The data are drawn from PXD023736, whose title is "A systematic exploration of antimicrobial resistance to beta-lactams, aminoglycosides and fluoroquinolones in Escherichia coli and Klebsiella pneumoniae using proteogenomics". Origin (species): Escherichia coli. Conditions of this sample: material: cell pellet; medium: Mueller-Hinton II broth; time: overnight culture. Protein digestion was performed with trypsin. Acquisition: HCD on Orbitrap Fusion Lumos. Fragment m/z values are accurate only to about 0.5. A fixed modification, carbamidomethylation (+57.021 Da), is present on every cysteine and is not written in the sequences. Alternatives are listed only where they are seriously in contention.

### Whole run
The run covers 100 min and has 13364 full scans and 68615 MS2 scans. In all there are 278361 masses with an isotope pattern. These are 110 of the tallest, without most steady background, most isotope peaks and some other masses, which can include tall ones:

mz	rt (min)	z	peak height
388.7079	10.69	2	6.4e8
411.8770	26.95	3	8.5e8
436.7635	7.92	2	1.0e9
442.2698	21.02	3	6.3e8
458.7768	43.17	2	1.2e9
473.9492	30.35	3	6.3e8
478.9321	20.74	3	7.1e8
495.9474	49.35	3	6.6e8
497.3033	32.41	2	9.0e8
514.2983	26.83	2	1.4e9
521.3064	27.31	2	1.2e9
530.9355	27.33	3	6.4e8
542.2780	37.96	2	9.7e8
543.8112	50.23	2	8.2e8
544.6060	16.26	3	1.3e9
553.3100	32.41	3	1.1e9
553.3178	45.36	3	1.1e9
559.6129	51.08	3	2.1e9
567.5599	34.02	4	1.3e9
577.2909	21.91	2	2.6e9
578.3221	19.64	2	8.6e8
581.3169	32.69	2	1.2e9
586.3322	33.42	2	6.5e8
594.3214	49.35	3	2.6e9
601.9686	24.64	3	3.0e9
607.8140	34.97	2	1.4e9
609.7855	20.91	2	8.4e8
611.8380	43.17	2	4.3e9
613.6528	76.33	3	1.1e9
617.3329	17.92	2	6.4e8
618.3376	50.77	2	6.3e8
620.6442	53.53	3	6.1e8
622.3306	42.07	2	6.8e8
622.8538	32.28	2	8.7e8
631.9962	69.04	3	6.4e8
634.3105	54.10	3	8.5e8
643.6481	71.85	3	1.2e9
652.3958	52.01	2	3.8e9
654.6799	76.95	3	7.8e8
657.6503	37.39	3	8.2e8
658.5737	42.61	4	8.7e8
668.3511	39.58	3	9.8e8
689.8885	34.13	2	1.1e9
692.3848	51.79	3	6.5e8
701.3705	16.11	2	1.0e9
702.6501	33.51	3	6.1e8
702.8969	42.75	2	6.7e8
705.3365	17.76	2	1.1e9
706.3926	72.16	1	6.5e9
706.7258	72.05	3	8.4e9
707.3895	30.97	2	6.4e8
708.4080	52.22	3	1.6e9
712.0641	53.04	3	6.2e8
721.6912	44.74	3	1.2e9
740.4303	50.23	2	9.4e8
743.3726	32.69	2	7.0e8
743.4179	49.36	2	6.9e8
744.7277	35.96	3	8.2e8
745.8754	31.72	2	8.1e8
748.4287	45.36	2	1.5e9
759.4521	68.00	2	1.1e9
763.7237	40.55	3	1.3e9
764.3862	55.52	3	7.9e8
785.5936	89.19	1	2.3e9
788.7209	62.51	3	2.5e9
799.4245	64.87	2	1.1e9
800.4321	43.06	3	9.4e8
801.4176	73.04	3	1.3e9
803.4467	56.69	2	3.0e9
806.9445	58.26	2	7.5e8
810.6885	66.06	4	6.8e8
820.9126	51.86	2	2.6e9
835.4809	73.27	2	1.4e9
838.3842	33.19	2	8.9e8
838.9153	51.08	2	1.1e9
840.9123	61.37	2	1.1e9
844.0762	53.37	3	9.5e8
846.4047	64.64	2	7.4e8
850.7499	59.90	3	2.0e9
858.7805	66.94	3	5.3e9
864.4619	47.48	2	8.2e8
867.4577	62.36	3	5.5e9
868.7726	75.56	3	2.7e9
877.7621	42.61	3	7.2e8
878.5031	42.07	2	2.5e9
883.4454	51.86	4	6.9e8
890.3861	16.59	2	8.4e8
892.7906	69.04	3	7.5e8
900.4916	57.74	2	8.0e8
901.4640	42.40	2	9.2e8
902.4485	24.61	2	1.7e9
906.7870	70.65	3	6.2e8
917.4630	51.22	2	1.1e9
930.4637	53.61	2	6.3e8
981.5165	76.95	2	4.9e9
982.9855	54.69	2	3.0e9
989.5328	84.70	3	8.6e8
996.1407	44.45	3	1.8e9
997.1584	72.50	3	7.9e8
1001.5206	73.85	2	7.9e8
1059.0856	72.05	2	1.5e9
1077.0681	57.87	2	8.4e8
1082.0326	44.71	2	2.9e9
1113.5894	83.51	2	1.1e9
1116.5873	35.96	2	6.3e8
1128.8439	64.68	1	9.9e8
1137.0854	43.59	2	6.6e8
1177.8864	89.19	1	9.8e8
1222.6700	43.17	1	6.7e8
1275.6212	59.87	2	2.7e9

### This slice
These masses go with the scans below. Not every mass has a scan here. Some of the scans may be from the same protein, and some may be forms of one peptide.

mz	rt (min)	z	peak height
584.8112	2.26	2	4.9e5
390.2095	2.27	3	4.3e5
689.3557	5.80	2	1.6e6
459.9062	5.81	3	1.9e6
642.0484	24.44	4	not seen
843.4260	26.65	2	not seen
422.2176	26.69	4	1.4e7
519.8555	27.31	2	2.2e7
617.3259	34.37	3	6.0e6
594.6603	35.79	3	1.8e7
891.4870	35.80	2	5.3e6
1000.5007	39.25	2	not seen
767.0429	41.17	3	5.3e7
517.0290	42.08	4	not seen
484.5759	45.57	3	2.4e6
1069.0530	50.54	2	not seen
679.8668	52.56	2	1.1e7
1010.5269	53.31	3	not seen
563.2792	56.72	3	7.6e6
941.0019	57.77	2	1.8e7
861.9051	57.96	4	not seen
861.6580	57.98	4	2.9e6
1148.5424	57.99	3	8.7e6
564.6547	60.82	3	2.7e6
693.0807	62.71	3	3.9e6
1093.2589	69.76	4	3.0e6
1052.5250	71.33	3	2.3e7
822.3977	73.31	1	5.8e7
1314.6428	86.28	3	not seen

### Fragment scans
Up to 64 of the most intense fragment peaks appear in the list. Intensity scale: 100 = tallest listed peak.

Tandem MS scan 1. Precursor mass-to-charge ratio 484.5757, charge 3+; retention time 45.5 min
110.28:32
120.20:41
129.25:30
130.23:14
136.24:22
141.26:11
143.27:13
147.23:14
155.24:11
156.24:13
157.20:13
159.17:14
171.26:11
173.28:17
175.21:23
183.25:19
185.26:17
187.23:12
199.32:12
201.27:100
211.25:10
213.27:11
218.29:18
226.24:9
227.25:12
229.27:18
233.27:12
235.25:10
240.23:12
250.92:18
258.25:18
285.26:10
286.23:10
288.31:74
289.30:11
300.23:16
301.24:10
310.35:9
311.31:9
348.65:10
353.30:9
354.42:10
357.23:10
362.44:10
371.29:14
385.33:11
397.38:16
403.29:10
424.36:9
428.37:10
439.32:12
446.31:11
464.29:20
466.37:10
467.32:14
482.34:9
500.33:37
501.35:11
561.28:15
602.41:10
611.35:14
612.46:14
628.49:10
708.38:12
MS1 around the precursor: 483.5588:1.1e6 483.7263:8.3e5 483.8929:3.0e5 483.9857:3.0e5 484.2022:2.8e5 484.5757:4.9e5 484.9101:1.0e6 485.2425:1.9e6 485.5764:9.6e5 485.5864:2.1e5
Sequence: YYHFIPMPDLR (confidence 0.90)
Source protein: Cyclic di-GMP-binding protein (bcsB, Q8X5L8)
Annotated peaks: 175.21 = y(1) | 288.31 = y(2) | 403.29 = y(3) | 500.33 = y(4) | 464.29 = b(3) | 611.35 = b(4) | 157.20 = y(1)-H2O | 385.33 = y(3)-H2O | 482.34 = y(4)-H2O | 110.28 = imm H | 120.20 = imm F | 501.35 = y(4) isotope

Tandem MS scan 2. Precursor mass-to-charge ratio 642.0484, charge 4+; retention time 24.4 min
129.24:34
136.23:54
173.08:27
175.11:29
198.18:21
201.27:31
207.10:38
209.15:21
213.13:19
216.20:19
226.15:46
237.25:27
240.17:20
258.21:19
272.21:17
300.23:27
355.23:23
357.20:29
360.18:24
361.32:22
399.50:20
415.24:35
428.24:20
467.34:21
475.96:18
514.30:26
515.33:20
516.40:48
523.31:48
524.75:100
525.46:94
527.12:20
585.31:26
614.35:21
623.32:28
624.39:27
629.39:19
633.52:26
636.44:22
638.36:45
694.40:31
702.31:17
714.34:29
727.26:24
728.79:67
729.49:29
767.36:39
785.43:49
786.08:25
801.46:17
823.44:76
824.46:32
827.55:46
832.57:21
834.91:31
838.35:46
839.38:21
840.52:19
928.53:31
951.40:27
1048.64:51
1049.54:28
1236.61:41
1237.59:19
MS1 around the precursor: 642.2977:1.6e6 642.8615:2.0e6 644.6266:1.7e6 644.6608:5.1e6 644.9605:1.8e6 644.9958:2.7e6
Sequence: NYHVAESTPDSKPAMVAEDYANR (confidence 0.99)
Source protein: Ribosomal RNA large subunit methyltransferase K/L (rlmL, Q8XDB2)
Annotated peaks: 175.11 = y(1) | 360.18 = y(3) | 523.31 = y(4) | 638.36 = y(5) | 767.36 = y(6) | 838.35 = y(7) | 1236.61 = y(11) | 832.57 = y(15)(2+) | 415.24 = b(3) | 514.30 = b(4) | 585.31 = b(5) | 714.34 = b(6) | 801.46 = b(7) | 272.21 = y(2)-NH3 | 136.23 = imm Y | 839.38 = y(7) isotope | 1237.59 = y(11) isotope

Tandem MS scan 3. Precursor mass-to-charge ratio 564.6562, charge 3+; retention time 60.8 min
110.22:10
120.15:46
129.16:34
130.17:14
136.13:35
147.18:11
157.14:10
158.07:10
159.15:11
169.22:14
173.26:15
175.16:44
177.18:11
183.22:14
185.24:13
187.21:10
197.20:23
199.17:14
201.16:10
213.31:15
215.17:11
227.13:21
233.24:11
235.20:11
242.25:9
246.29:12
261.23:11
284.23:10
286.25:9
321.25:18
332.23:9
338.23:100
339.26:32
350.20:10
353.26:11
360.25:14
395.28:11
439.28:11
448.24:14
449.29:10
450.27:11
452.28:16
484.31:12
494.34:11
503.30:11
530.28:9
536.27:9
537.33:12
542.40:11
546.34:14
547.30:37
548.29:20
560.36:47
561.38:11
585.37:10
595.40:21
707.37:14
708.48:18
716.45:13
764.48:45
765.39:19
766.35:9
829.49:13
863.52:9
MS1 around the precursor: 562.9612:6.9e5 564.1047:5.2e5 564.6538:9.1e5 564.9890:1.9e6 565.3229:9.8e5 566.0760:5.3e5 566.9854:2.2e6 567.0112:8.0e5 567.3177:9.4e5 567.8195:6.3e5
Sequence: MTLKELLVGFGTQVR (confidence 0.99)
Source protein: NADH-quinone oxidoreductase subunit I (nuoI, P0AFD8)
Annotated peaks: 175.16 = y(1) | 503.30 = y(4) | 560.36 = y(5) | 707.37 = y(6) | 764.48 = y(7) | 863.52 = y(8) | 233.24 = b(2) | 716.45 = b(6) | 829.49 = b(7) | 595.40 = b(11)(2+) | 157.14 = y(1)-H2O | 215.17 = b(2)-H2O | 585.37 = b(5)-H2O | 120.15 = imm F | 561.38 = y(5) isotope | 765.39 = y(7) isotope

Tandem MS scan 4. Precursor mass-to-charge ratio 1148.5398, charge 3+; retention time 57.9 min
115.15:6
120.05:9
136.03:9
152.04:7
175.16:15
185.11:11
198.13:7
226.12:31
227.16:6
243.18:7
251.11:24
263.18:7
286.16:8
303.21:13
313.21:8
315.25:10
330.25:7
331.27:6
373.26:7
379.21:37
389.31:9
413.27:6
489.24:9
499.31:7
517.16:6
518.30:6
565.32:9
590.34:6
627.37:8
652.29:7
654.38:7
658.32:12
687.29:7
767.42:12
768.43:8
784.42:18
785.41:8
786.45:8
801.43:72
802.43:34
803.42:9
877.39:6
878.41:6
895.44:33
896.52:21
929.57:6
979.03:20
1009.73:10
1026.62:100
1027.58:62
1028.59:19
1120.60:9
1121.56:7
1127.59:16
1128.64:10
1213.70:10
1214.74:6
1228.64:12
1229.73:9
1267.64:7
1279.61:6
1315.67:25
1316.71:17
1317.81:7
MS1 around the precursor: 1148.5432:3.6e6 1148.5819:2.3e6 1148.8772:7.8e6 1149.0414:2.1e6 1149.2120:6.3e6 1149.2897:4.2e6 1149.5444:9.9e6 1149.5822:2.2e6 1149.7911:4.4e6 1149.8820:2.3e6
Sequence: LHQWSDQPQFGLDFDNSLSTTPQPNTWQR (confidence 0.99)
Source protein: Probable ketoamine kinase YniA (yniA, P58065)
Annotated peaks: 175.16 = y(1) | 303.21 = y(2) | 152.04 = y(2)(2+) | 489.24 = y(3) | 590.34 = y(4) | 801.43 = y(6) | 929.57 = y(7) | 1026.62 = y(8) | 1127.59 = y(9) | 1228.64 = y(10) | 1315.67 = y(11) | 658.32 = y(11)(2+) | 251.11 = b(2) | 379.21 = b(3) | 565.32 = b(4) | 652.29 = b(5) | 767.42 = b(6) | 895.44 = b(7) | 1120.60 = b(9) | 1267.64 = b(10) | 286.16 = y(2)-NH3 | 687.29 = y(5)-NH3 | 784.42 = y(6)-NH3 | 877.39 = b(7)-H2O | 878.41 = b(7)-NH3 | 120.05 = imm F | 768.43 = b(6) isotope | 785.41 = y(6)-NH3 isotope | 802.43 = y(6) isotope | 896.52 = b(7) isotope | 1027.58 = y(8) isotope | 1121.56 = b(9) isotope | 1128.64 = y(9) isotope | 1229.73 = y(10) isotope | 1316.71 = y(11) isotope

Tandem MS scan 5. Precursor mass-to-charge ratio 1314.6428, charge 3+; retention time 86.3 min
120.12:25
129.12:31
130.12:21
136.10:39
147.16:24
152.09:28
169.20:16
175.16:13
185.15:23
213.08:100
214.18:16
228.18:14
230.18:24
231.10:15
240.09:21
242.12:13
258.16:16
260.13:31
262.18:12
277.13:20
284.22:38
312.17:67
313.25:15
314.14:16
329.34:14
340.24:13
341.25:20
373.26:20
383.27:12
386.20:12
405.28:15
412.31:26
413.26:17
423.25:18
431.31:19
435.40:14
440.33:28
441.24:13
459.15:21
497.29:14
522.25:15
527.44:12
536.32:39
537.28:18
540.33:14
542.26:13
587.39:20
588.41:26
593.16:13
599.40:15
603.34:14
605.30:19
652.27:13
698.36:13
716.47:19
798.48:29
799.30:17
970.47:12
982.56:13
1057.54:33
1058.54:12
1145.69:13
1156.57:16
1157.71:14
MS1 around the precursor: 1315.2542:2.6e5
Sequence: no reliable match

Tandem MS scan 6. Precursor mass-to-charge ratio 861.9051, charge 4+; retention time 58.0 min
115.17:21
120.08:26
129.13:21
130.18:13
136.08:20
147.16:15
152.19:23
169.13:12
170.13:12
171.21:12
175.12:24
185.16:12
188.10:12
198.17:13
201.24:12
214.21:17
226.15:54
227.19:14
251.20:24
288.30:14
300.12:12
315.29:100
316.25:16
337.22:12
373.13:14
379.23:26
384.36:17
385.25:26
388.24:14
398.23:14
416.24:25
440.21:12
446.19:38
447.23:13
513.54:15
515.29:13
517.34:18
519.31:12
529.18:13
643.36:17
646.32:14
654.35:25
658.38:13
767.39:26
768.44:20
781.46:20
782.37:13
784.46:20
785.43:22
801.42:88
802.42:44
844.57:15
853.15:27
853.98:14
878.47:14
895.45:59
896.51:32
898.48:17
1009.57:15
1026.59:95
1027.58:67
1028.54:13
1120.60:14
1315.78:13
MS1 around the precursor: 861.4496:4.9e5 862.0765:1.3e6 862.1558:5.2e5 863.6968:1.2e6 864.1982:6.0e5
Sequence: LHQWSDQPQFGLDFDNSLSTTPQPNTWQR with an M+1 precursor (confidence 0.50); LHQWSDQPQFGLDFDN[+0.9840]SLSTTPQPNTWQR (confidence 0.35); something unlisted (confidence 0.15)
Source protein: Probable ketoamine kinase YniA (yniA, P58065)
Annotated peaks (first sequence): 175.12 = y(1) | 152.19 = y(2)(2+) | 801.42 = y(6) | 1026.59 = y(8) | 1315.78 = y(11) | 658.38 = y(11)(2+) | 251.20 = b(2) | 379.23 = b(3) | 767.39 = b(6) | 384.36 = b(6)(2+) | 895.45 = b(7) | 1120.60 = b(9) | 784.46 = y(6)-NH3 | 120.08 = imm F | 802.42 = y(6) isotope | 896.51 = b(7) isotope | 1027.58 = y(8) isotope

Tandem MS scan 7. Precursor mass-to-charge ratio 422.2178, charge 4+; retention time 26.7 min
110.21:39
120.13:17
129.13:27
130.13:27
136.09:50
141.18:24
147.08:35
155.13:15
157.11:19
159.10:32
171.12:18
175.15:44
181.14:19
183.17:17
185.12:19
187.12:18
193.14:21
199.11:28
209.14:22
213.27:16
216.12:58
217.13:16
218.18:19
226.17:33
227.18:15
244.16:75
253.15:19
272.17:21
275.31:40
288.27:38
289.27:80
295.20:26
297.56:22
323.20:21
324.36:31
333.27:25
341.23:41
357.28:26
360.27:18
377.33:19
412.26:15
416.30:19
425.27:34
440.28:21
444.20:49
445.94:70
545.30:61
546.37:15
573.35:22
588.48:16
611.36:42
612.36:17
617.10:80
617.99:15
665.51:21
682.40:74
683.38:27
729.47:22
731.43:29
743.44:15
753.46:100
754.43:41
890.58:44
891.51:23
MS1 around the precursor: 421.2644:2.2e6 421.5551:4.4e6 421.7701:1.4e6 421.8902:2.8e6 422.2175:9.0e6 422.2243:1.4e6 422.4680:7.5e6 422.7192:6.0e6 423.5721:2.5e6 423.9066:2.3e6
Sequence: NELPGGEVHAAWHLR (confidence 0.99)
Source protein: Probable ketoamine kinase YniA (yniA, P58065)
Annotated peaks: 175.15 = y(1) | 288.27 = y(2) | 425.27 = y(3) | 213.27 = y(3)(2+) | 611.36 = y(4) | 682.40 = y(5) | 753.46 = y(6) | 377.33 = y(6)(2+) | 890.58 = y(7) | 445.94 = y(7)(2+) | 588.48 = y(10)(2+) | 617.10 = y(11)(2+) | 665.51 = y(12)(2+) | 444.20 = y(12)(3+) | 244.16 = b(2) | 357.28 = b(3) | 157.11 = y(1)-H2O | 216.12 = a(2) | 110.21 = imm H | 159.10 = imm W | 612.36 = y(4) isotope | 683.38 = y(5) isotope | 754.43 = y(6) isotope | 891.51 = y(7) isotope

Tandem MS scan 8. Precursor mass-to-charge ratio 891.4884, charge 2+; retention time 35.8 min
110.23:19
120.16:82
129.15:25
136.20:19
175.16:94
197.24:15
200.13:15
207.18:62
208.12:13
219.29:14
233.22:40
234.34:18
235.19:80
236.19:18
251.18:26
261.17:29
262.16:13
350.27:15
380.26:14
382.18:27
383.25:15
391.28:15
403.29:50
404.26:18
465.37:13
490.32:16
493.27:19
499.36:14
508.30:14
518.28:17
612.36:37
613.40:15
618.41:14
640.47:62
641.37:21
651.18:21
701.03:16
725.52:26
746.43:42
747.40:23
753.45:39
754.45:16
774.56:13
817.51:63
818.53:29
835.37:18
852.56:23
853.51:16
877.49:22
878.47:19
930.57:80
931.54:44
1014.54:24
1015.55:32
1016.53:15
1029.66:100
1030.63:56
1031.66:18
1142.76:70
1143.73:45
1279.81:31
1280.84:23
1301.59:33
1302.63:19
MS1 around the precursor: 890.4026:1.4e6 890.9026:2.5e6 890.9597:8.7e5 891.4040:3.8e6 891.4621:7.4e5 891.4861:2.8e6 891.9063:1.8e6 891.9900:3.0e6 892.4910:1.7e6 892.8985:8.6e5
Sequence: LFGGQHLVIAQQSLDR (confidence 0.99)
Source protein: Probable ketoamine kinase YniA (yniA, P58065)
Annotated peaks: 175.16 = y(1) | 403.29 = y(3) | 490.32 = y(4) | 618.41 = y(5) | 746.43 = y(6) | 817.51 = y(7) | 930.57 = y(8) | 1029.66 = y(9) | 1142.76 = y(10) | 1279.81 = y(11) | 261.17 = b(2) | 753.45 = b(7) | 852.56 = b(8) | 233.22 = a(2) | 612.36 = a(6) | 725.52 = a(7) | 640.47 = b(6) or y(11)(2+) | 110.23 = imm H | 120.16 = imm F | 404.26 = y(3) isotope | 747.40 = y(6) isotope | 754.45 = b(7) isotope | 818.53 = y(7) isotope | 853.51 = b(8) isotope | 931.54 = y(8) isotope | 1030.63 = y(9) isotope | 1143.73 = y(10) isotope | 1280.84 = y(11) isotope

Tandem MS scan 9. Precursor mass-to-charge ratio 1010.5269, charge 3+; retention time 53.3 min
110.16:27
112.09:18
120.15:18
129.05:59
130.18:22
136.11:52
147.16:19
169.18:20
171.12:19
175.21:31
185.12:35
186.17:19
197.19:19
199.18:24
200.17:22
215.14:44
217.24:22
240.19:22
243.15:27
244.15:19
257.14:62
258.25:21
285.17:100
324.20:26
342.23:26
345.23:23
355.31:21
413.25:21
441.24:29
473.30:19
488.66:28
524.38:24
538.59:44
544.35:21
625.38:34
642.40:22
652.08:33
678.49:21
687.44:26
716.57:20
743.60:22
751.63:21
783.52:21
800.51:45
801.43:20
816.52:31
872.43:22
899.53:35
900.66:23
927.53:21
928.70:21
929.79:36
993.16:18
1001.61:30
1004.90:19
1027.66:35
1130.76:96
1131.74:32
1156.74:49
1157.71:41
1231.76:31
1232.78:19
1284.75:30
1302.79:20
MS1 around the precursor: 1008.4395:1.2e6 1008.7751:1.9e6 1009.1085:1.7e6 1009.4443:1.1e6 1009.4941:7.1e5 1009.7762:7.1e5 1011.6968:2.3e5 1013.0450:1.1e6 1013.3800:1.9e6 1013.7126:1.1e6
Sequence: ELPPEERPAAGAVIN[+0.9840]EAKEQVQQALNAR (confidence 0.45); ELPPEER[+0.9840]PAAGAVINEAKEQVQQALNAR (confidence 0.20); ELPPEERPAAGAVINEAKEQVQQALNAR with an M+1 precursor (confidence 0.05); something unlisted (confidence 0.30)
Source protein: Phenylalanine--tRNA ligase alpha subunit (pheS, P08312), if the peptide is right
Annotated peaks (first sequence): 175.21 = y(1) | 473.30 = y(4) | 544.35 = y(5) | 800.51 = y(7) | 899.53 = y(8) | 1027.66 = y(9) | 1156.74 = y(10) | 1284.75 = y(11) | 678.49 = y(12)(2+) | 243.15 = b(2) | 625.38 = b(18)(3+) | 342.23 = y(3)-H2O | 783.52 = y(7)-NH3 | 1001.61 = b(9)-H2O | 993.16 = b(19)-H2O(2+) | 215.14 = a(2) | 1004.90 = parent-H2O(3+) | 801.43 = y(7) isotope | 900.66 = y(8) isotope | 1157.71 = y(10) isotope

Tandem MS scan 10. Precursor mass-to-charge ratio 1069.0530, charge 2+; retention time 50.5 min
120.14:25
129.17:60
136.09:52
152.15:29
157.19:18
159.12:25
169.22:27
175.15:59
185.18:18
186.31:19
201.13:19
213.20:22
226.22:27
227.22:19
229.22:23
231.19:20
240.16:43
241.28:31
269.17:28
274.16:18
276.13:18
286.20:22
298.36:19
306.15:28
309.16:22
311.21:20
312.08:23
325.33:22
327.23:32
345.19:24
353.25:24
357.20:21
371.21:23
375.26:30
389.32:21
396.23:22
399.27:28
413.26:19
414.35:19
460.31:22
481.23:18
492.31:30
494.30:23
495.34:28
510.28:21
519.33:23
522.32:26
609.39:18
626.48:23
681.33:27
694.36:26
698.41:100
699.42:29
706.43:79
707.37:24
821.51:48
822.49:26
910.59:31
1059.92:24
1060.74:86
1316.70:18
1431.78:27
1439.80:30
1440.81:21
Sequence: REIPSDIVYQDDLVTAFR (confidence 0.90)
Source protein: Purine nucleoside phosphoramidase (hinT, P0ACE8)
Annotated peaks: 175.15 = y(1) | 494.30 = y(4) | 706.43 = y(6) | 821.51 = y(7) | 1439.80 = y(12) | 286.20 = b(2) | 399.27 = b(3) | 698.41 = b(6) | 910.59 = b(8) | 1316.70 = b(11) | 1431.78 = b(12) | 157.19 = y(1)-H2O | 375.26 = y(3)-H2O | 269.17 = b(2)-NH3 | 681.33 = b(6)-NH3 | 129.17 = a(1) | 371.21 = a(3) | 1059.92 = parent-H2O(2+) | 120.14 = imm F | 136.09 = imm Y | 699.42 = b(6) isotope | 707.37 = y(6) isotope | 822.49 = y(7) isotope | 1440.81 = y(12) isotope

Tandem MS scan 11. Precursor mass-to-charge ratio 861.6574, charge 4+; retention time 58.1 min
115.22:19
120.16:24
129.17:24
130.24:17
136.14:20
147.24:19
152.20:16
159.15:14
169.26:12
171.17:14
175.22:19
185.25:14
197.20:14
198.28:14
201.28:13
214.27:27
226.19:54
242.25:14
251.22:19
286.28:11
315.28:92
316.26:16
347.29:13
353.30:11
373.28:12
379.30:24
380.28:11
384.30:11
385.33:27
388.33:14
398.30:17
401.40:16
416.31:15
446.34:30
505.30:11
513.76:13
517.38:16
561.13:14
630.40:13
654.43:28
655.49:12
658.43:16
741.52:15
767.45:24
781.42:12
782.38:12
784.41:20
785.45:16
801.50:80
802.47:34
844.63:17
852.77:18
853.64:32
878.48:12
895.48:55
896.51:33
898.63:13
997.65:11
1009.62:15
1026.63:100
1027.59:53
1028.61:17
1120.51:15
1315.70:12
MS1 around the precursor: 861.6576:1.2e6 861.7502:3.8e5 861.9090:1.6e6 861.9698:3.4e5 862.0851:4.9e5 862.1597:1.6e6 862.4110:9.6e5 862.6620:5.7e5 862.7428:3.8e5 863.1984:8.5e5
Same neutral mass as scan 4, in a different charge state and at about the same time. Recurring here: scan 4's b(7), b(9), y(1), y(2)(2+), y(6), y(8), y(11) and y(11)(2+).
Sequence: LHQWSDQPQFGLDFDNSLSTTPQPNTWQR (confidence 0.90)
Source protein: Probable ketoamine kinase YniA (yniA, P58065)
Annotated peaks: 175.22 = y(1) | 152.20 = y(2)(2+) | 801.50 = y(6) | 401.40 = y(6)(2+) | 1026.63 = y(8) | 1315.70 = y(11) | 658.43 = y(11)(2+) | 251.22 = b(2) | 379.30 = b(3) | 767.45 = b(6) | 384.30 = b(6)(2+) | 895.48 = b(7) | 1120.51 = b(9) | 561.13 = b(9)(2+) | 286.28 = y(2)-NH3 | 784.41 = y(6)-NH3 | 878.48 = b(7)-NH3 | 120.16 = imm F | 159.15 = imm W | 802.47 = y(6) isotope | 896.51 = b(7) isotope | 1027.59 = y(8) isotope

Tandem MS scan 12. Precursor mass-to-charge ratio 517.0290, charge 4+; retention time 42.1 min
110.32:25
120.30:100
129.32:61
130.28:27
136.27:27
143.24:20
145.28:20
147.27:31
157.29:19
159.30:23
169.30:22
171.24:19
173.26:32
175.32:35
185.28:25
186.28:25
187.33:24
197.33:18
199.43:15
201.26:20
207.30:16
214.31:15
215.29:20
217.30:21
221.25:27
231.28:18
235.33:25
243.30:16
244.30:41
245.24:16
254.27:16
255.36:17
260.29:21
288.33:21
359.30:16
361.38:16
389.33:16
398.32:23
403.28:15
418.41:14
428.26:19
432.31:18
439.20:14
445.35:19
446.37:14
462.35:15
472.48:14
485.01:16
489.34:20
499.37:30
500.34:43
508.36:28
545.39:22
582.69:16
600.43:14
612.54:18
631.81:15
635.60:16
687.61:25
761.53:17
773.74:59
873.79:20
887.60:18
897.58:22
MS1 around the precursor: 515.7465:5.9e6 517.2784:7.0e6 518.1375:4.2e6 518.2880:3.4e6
Sequence: ATFSLGKHPHVELCDLLK (confidence 0.99)
Source protein: Putative RNA-binding protein YbcJ (ybcJ, P0AAS7)
Annotated peaks: 147.27 = y(1) | 260.29 = y(2) | 761.53 = y(6) | 612.54 = y(10)(2+) | 773.74 = y(13)(2+) | 873.79 = y(15)(2+) | 173.26 = b(2) | 129.32 = y(1)-H2O | 243.30 = y(2)-NH3 | 389.33 = b(4)-H2O | 145.28 = a(2) | 110.32 = imm H | 120.30 = imm F

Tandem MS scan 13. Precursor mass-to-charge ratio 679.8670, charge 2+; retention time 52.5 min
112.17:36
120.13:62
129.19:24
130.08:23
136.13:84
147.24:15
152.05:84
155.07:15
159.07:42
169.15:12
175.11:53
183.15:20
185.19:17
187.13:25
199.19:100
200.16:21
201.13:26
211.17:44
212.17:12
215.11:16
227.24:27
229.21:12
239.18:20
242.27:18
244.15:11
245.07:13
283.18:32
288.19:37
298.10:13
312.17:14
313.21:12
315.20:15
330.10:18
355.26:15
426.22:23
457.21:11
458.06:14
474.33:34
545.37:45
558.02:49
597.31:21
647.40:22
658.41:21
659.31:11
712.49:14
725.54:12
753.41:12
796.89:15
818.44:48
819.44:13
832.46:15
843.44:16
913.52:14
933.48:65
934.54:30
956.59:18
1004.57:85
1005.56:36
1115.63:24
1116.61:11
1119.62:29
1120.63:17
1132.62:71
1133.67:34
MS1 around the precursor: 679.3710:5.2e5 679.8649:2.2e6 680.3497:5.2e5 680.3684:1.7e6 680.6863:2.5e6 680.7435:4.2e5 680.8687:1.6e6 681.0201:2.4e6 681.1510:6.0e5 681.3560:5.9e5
Sequence: LIQADCLAWLR (confidence 0.99)
Source protein: Ribosomal RNA large subunit methyltransferase K/L (rlmL, Q8XDB2)
Annotated peaks: 175.11 = y(1) | 288.19 = y(2) | 474.33 = y(3) | 545.37 = y(4) | 658.41 = y(5) | 818.44 = y(6) | 933.48 = y(7) | 1004.57 = y(8) | 1132.62 = y(9) | 227.24 = b(2) | 355.26 = b(3) | 426.22 = b(4) | 199.19 = a(2) | 159.07 = imm W | 659.31 = y(5) isotope | 819.44 = y(6) isotope | 934.54 = y(7) isotope | 1005.56 = y(8) isotope | 1133.67 = y(9) isotope

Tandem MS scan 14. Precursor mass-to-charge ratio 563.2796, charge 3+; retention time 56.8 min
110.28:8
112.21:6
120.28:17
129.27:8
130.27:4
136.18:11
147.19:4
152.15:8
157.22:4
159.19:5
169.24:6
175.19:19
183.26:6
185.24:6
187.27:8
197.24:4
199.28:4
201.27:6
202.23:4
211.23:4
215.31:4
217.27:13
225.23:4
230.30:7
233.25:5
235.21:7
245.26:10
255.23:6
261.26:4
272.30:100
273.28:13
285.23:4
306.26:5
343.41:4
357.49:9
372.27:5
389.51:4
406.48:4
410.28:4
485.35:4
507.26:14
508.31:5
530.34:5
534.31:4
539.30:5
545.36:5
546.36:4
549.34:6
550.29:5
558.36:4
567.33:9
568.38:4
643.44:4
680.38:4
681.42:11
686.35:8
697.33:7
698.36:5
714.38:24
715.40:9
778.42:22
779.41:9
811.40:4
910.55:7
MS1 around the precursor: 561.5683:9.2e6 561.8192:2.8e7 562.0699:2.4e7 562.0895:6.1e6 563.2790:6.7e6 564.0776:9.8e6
Sequence: NDLSHFPVPFFDPR (confidence 0.99)
Source protein: Cyclic di-GMP-binding protein (bcsB, Q8X5L8)
Annotated peaks: 175.19 = y(1) | 272.30 = y(2) | 534.31 = y(4) | 681.42 = y(5) | 778.42 = y(6) | 230.30 = b(2) | 567.33 = b(5) | 714.38 = b(6) | 811.40 = b(7) | 910.55 = b(8) | 157.22 = y(1)-H2O | 255.23 = y(2)-NH3 | 549.34 = b(5)-H2O | 697.33 = b(6)-NH3 | 686.35 = a(6) | 110.28 = imm H | 120.28 = imm F | 568.38 = b(5) isotope | 715.40 = b(6) isotope | 779.41 = y(6) isotope

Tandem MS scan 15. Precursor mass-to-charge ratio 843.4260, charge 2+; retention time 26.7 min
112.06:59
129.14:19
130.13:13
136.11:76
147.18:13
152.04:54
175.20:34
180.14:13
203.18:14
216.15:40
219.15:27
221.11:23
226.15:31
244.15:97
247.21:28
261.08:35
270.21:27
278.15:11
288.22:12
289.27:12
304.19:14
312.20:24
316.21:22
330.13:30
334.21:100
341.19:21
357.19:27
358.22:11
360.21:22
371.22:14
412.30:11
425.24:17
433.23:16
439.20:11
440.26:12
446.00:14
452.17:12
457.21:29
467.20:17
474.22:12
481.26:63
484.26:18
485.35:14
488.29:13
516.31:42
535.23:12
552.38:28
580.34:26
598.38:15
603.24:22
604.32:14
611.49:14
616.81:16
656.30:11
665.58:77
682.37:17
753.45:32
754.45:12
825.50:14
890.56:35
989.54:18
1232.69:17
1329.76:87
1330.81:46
The same neutral mass as scan 7, at another charge and at about the same time. Shared peaks include scan 7's y(3), y(4), y(5), y(6), y(7), y(7)(2+), y(11)(2+) and y(12)(2+).
Sequence: NELPGGEVHAAWHLR (confidence 0.99)
Source protein: Probable ketoamine kinase YniA (yniA, P58065)
Annotated peaks: 175.20 = y(1) | 288.22 = y(2) | 425.24 = y(3) | 611.49 = y(4) | 682.37 = y(5) | 753.45 = y(6) | 890.56 = y(7) | 446.00 = y(7)(2+) | 989.54 = y(8) | 1232.69 = y(11) | 616.81 = y(11)(2+) | 1329.76 = y(12) | 665.58 = y(12)(2+) | 244.15 = b(2) | 357.19 = b(3) | 270.21 = y(2)-H2O | 226.15 = b(2)-H2O | 216.15 = a(2) | 754.45 = y(6) isotope | 1330.81 = y(12) isotope

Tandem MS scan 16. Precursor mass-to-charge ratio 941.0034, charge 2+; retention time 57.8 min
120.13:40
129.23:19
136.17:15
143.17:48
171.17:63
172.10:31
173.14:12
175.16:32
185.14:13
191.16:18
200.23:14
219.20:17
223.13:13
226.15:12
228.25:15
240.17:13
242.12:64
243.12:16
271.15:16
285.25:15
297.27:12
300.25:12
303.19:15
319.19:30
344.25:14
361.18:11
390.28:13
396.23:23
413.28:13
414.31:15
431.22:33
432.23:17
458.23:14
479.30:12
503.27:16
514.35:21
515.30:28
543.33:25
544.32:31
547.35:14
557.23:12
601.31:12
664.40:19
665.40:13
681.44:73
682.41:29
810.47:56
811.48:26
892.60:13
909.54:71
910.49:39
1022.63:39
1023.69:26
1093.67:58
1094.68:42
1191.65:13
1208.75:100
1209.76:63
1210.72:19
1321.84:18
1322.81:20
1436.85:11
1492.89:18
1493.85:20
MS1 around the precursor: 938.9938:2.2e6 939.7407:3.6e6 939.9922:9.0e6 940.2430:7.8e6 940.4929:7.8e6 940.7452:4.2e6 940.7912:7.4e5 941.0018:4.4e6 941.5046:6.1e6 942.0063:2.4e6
Sequence: GIAFGNIDAIVEHIQQR (confidence 0.99)
Source protein: Probable ketoamine kinase YniA (yniA, P58065)
Annotated peaks: 175.16 = y(1) | 303.19 = y(2) | 431.22 = y(3) | 544.32 = y(4) | 681.44 = y(5) | 810.47 = y(6) | 909.54 = y(7) | 1022.63 = y(8) | 1093.67 = y(9) | 547.35 = y(9)(2+) | 1208.75 = y(10) | 1321.84 = y(11) | 1492.89 = y(13) | 171.17 = b(2) | 242.12 = b(3) | 285.25 = y(2)-H2O | 413.28 = y(3)-H2O | 414.31 = y(3)-NH3 | 664.40 = y(5)-NH3 | 892.60 = y(7)-NH3 | 1191.65 = y(10)-NH3 | 543.33 = b(6)-NH3 | 143.17 = a(2) | 361.18 = a(4) | 120.13 = imm F | 682.41 = y(5) isotope | 811.48 = y(6) isotope | 910.49 = y(7) isotope | 1023.69 = y(8) isotope | 1094.68 = y(9) isotope | 1209.76 = y(10) isotope | 1493.85 = y(13) isotope

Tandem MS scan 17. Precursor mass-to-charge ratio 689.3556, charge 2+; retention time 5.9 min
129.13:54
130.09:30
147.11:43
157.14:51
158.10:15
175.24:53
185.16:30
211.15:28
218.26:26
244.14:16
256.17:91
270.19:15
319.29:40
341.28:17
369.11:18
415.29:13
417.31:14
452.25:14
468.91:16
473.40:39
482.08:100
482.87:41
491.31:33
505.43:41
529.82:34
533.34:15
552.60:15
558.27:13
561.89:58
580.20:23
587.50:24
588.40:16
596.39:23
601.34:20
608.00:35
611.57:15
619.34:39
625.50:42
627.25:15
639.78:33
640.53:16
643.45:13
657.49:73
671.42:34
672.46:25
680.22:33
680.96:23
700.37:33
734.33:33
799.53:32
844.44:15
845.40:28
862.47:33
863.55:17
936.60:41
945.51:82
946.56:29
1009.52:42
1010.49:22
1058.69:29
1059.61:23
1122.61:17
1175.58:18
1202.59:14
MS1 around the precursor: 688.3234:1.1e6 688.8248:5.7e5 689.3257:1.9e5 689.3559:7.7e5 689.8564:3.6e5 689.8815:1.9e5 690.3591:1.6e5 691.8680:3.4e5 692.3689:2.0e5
Sequence: VGVIM[+15.9949]QDKGDTAK (confidence 0.99)
Source protein: Cell division coordinator CpoB (cpoB, P45955)
Annotated peaks: 147.11 = y(1) | 218.26 = y(2) | 319.29 = y(3) | 491.31 = y(5) | 619.34 = y(6) | 734.33 = y(7) | 862.47 = y(8) | 1009.52 = y(9) | 505.43 = y(9)(2+) | 1122.61 = y(10) | 561.89 = y(10)(2+) | 611.57 = y(11)(2+) | 639.78 = y(12)(2+) | 157.14 = b(2) | 256.17 = b(3) | 417.31 = y(4)-NH3 | 601.34 = y(6)-H2O | 844.44 = y(8)-H2O | 845.40 = y(8)-NH3 | 129.13 = a(2) | 341.28 = a(4) | 680.22 = parent-H2O(2+) | 863.55 = y(8) isotope | 1010.49 = y(9) isotope

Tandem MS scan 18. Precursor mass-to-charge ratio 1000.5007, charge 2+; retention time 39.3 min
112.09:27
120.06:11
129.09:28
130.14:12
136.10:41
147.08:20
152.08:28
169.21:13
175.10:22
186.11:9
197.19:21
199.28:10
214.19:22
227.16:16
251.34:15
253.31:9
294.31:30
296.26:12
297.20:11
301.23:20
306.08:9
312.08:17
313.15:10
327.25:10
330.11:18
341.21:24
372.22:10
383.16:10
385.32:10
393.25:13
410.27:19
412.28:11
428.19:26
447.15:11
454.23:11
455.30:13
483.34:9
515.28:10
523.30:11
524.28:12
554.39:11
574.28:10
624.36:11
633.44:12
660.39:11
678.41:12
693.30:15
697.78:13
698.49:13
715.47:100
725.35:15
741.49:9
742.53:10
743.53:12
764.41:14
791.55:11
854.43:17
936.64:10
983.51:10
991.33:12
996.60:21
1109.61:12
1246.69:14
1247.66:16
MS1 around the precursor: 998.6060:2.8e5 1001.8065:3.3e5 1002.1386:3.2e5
Sequence: VNPENSIHLTMAGNEVFK (confidence 0.99)
Source protein: Beta-ketoacyl-[acyl-carrier-protein] synthase III (fabH, P0A6R2)
Annotated peaks: 147.08 = y(1) | 294.31 = y(2) | 393.25 = y(3) | 693.30 = y(6) | 764.41 = y(7) | 996.60 = y(9) | 1109.61 = y(10) | 1246.69 = y(11) | 214.19 = b(2) | 554.39 = b(5) | 129.09 = y(1)-H2O | 197.19 = b(2)-NH3 | 624.36 = b(6)-NH3 | 186.11 = a(2) | 412.28 = a(4) | 120.06 = imm F

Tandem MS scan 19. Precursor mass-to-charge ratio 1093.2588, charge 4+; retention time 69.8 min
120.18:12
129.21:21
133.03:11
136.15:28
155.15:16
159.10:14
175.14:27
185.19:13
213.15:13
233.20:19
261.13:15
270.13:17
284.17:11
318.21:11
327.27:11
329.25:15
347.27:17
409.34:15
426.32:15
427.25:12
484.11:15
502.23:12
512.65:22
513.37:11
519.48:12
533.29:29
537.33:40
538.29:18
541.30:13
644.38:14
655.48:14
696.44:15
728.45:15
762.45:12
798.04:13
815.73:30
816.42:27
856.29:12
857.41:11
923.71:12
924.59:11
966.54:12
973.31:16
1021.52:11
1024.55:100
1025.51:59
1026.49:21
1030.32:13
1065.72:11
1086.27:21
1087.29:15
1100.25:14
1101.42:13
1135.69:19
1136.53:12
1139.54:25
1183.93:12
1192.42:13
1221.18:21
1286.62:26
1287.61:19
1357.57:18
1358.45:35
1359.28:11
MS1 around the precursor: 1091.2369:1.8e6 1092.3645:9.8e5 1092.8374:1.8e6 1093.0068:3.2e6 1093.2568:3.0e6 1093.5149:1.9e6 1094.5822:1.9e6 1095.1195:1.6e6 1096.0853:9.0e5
Sequence: LASHQPQPSLLHGDLWSGNCALGPDGPYIFDPACYWGDR with an M+2 precursor (confidence 0.80); LASHQPQPSLLHGDLWSGN[+0.9840]CALGPDGPYIFDPACYWGDR with an M+1 precursor (confidence 0.05)
Source protein: Probable ketoamine kinase YniA (yniA, P58065)
Annotated peaks (first sequence): 175.14 = y(1) | 347.27 = y(3) | 533.29 = y(4) | 696.44 = y(5) | 856.29 = y(6) | 1024.55 = y(8) | 1139.54 = y(9) | 1286.62 = y(10) | 185.19 = b(2) | 409.34 = b(4) | 537.33 = b(5) | 762.45 = b(7) | 655.48 = b(12)(2+) | 798.04 = b(15)(2+) | 1100.25 = b(20)(2+) | 1135.69 = b(21)(2+) | 1192.42 = b(22)(2+) | 329.25 = y(3)-H2O | 120.18 = imm F | 136.15 = imm Y | 159.10 = imm W | 538.29 = b(5) isotope | 1025.51 = y(8) isotope | 1287.61 = y(10) isotope

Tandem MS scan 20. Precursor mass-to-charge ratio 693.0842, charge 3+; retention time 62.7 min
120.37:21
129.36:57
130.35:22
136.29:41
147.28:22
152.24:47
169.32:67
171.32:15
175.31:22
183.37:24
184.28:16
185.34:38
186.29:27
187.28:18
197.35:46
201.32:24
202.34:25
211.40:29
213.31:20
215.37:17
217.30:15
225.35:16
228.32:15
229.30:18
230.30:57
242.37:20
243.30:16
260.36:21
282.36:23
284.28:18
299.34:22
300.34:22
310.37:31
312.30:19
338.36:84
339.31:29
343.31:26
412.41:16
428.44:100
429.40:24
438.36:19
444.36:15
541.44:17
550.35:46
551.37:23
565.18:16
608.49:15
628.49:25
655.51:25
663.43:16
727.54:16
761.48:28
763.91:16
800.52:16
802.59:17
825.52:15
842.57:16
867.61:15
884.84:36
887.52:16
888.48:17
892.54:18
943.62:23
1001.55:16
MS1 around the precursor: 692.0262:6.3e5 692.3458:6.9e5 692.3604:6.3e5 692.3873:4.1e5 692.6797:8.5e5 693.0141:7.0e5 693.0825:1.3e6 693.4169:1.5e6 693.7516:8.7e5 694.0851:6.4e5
Sequence: IPVLQGLLDGKTDVSIPALK (confidence 0.99)
Source protein: Cyclic di-GMP-binding protein (bcsB, Q8X5L8)
Annotated peaks: 147.28 = y(1) | 260.36 = y(2) | 428.44 = y(4) | 541.44 = y(5) | 628.49 = y(6) | 727.54 = y(7) | 842.57 = y(8) | 943.62 = y(9) | 565.18 = y(11)(2+) | 763.91 = y(15)(2+) | 884.84 = y(17)(2+) | 211.40 = b(2) | 310.37 = b(3) | 608.49 = b(6) | 242.37 = y(2)-H2O | 282.36 = a(3) | 825.52 = b(16)(2+) or y(8)-NH3 | 429.40 = y(4) isotope

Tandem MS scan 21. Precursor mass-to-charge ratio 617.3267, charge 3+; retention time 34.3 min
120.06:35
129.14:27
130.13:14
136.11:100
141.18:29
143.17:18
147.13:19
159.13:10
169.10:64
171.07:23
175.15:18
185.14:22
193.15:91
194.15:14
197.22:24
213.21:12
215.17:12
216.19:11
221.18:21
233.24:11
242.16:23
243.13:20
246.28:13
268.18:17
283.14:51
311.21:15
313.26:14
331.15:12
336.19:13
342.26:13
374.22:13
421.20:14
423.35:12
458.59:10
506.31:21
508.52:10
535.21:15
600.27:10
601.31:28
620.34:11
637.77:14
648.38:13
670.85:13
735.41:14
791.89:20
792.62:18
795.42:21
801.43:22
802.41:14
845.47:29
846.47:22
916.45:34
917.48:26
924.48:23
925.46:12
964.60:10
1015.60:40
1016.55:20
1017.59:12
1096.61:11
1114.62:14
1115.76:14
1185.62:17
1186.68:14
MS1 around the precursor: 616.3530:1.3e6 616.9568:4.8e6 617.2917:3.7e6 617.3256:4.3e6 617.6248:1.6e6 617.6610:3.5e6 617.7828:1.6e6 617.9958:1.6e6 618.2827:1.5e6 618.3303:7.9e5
Sequence: APVIEMINHPQNPYVK (confidence 0.99)
Source protein: Cyclic di-GMP-binding protein (bcsB, Q8X5L8)
Annotated peaks: 147.13 = y(1) | 246.28 = y(2) | 506.31 = y(4) | 620.34 = y(5) | 845.47 = y(7) | 423.35 = y(7)(2+) | 1096.61 = y(9) | 670.85 = y(11)(2+) | 735.41 = y(12)(2+) | 791.89 = y(13)(2+) | 169.10 = b(2) | 268.18 = b(3) | 129.14 = y(1)-H2O | 141.18 = a(2) | 136.11 = imm Y

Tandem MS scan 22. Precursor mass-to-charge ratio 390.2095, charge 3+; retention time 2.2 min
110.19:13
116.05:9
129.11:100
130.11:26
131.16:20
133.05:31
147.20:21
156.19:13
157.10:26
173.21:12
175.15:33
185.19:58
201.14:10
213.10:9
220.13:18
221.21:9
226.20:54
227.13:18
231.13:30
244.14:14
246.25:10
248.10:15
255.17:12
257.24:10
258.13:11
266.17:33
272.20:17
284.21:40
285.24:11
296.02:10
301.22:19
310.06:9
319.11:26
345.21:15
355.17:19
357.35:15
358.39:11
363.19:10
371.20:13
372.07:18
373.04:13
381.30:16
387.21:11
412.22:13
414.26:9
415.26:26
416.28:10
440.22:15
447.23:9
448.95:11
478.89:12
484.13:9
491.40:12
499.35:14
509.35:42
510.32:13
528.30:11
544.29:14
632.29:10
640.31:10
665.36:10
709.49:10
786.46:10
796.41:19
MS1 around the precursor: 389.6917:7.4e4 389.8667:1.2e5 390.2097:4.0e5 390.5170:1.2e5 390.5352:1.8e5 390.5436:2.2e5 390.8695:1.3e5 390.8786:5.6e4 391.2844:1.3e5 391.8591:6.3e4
Sequence: VICSAEPKHK (confidence 0.99)
Source protein: Large ribosomal subunit protein bL36 (rpmJ, P0A7Q7)
Annotated peaks: 147.20 = y(1) | 284.21 = y(2) | 412.22 = y(3) | 509.35 = y(4) | 709.49 = y(6) | 796.41 = y(7) | 478.89 = y(8)(2+) | 213.10 = b(2) | 129.11 = y(1)-H2O | 185.19 = a(2) | 345.21 = a(3) | 266.17 = b(5)(2+) or y(2)-H2O | 355.17 = b(3)-H2O or y(6)(2+) | 110.19 = imm H | 510.32 = y(4) isotope

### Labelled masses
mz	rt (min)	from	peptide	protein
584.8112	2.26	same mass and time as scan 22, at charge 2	VICSAEPKHK	rpmJ
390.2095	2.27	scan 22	VICSAEPKHK	rpmJ
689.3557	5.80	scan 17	VGVIM[+15.9949]QDKGDTAK	cpoB
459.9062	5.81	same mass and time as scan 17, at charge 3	VGVIM[+15.9949]QDKGDTAK	cpoB
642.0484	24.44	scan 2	NYHVAESTPDSKPAMVAEDYANR	rlmL
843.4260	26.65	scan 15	NELPGGEVHAAWHLR	yniA
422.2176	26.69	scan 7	NELPGGEVHAAWHLR	yniA
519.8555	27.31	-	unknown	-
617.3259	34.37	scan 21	APVIEMINHPQNPYVK	bcsB
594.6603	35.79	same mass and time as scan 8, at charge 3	LFGGQHLVIAQQSLDR	yniA
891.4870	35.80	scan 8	LFGGQHLVIAQQSLDR	yniA
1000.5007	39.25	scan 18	VNPENSIHLTMAGNEVFK	fabH
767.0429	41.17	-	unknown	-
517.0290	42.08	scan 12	ATFSLGKHPHVELCDLLK	ybcJ
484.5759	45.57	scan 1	YYHFIPMPDLR	bcsB
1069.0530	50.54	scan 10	REIPSDIVYQDDLVTAFR	hinT
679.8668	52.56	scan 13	LIQADCLAWLR	rlmL
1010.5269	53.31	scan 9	ELPPEERPAAGAVIN[+0.9840]EAKEQVQQALNAR (only a guess)	pheS, if the peptide is right
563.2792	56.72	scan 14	NDLSHFPVPFFDPR	bcsB
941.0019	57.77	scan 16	GIAFGNIDAIVEHIQQR	yniA
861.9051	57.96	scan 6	LHQWSDQPQFGLDFDNSLSTTPQPNTWQR with an M+1 precursor (uncertain)	yniA
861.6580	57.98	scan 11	LHQWSDQPQFGLDFDNSLSTTPQPNTWQR	yniA
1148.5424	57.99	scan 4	LHQWSDQPQFGLDFDNSLSTTPQPNTWQR	yniA
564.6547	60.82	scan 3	MTLKELLVGFGTQVR	nuoI
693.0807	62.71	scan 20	IPVLQGLLDGKTDVSIPALK	bcsB
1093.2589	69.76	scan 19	LASHQPQPSLLHGDLWSGNCALGPDGPYIFDPACYWGDR with an M+2 precursor (uncertain)	yniA
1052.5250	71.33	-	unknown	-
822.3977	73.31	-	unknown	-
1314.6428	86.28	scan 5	unknown	-

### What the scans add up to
- Scans 1, 14, 20 and 21: 4 peptides of Cyclic di-GMP-binding protein (bcsB, Q8X5L8). These scans cover residues 211-224, 298-313, 456-475 and 523-533 of its 785 residues.
- Scans 2 and 13: 2 peptides of Ribosomal RNA large subunit methyltransferase K/L (rlmL, Q8XDB2). These scans cover residues 376-398 and 593-603 of its 702 residues.
- Scans 4, 6, 7, 8, 11, 15, 16 and 19: 5 peptides of Probable ketoamine kinase YniA (yniA, P58065). These scans cover residues 22-36, 113-141, 163-218 and 267-282 of its 286 residues.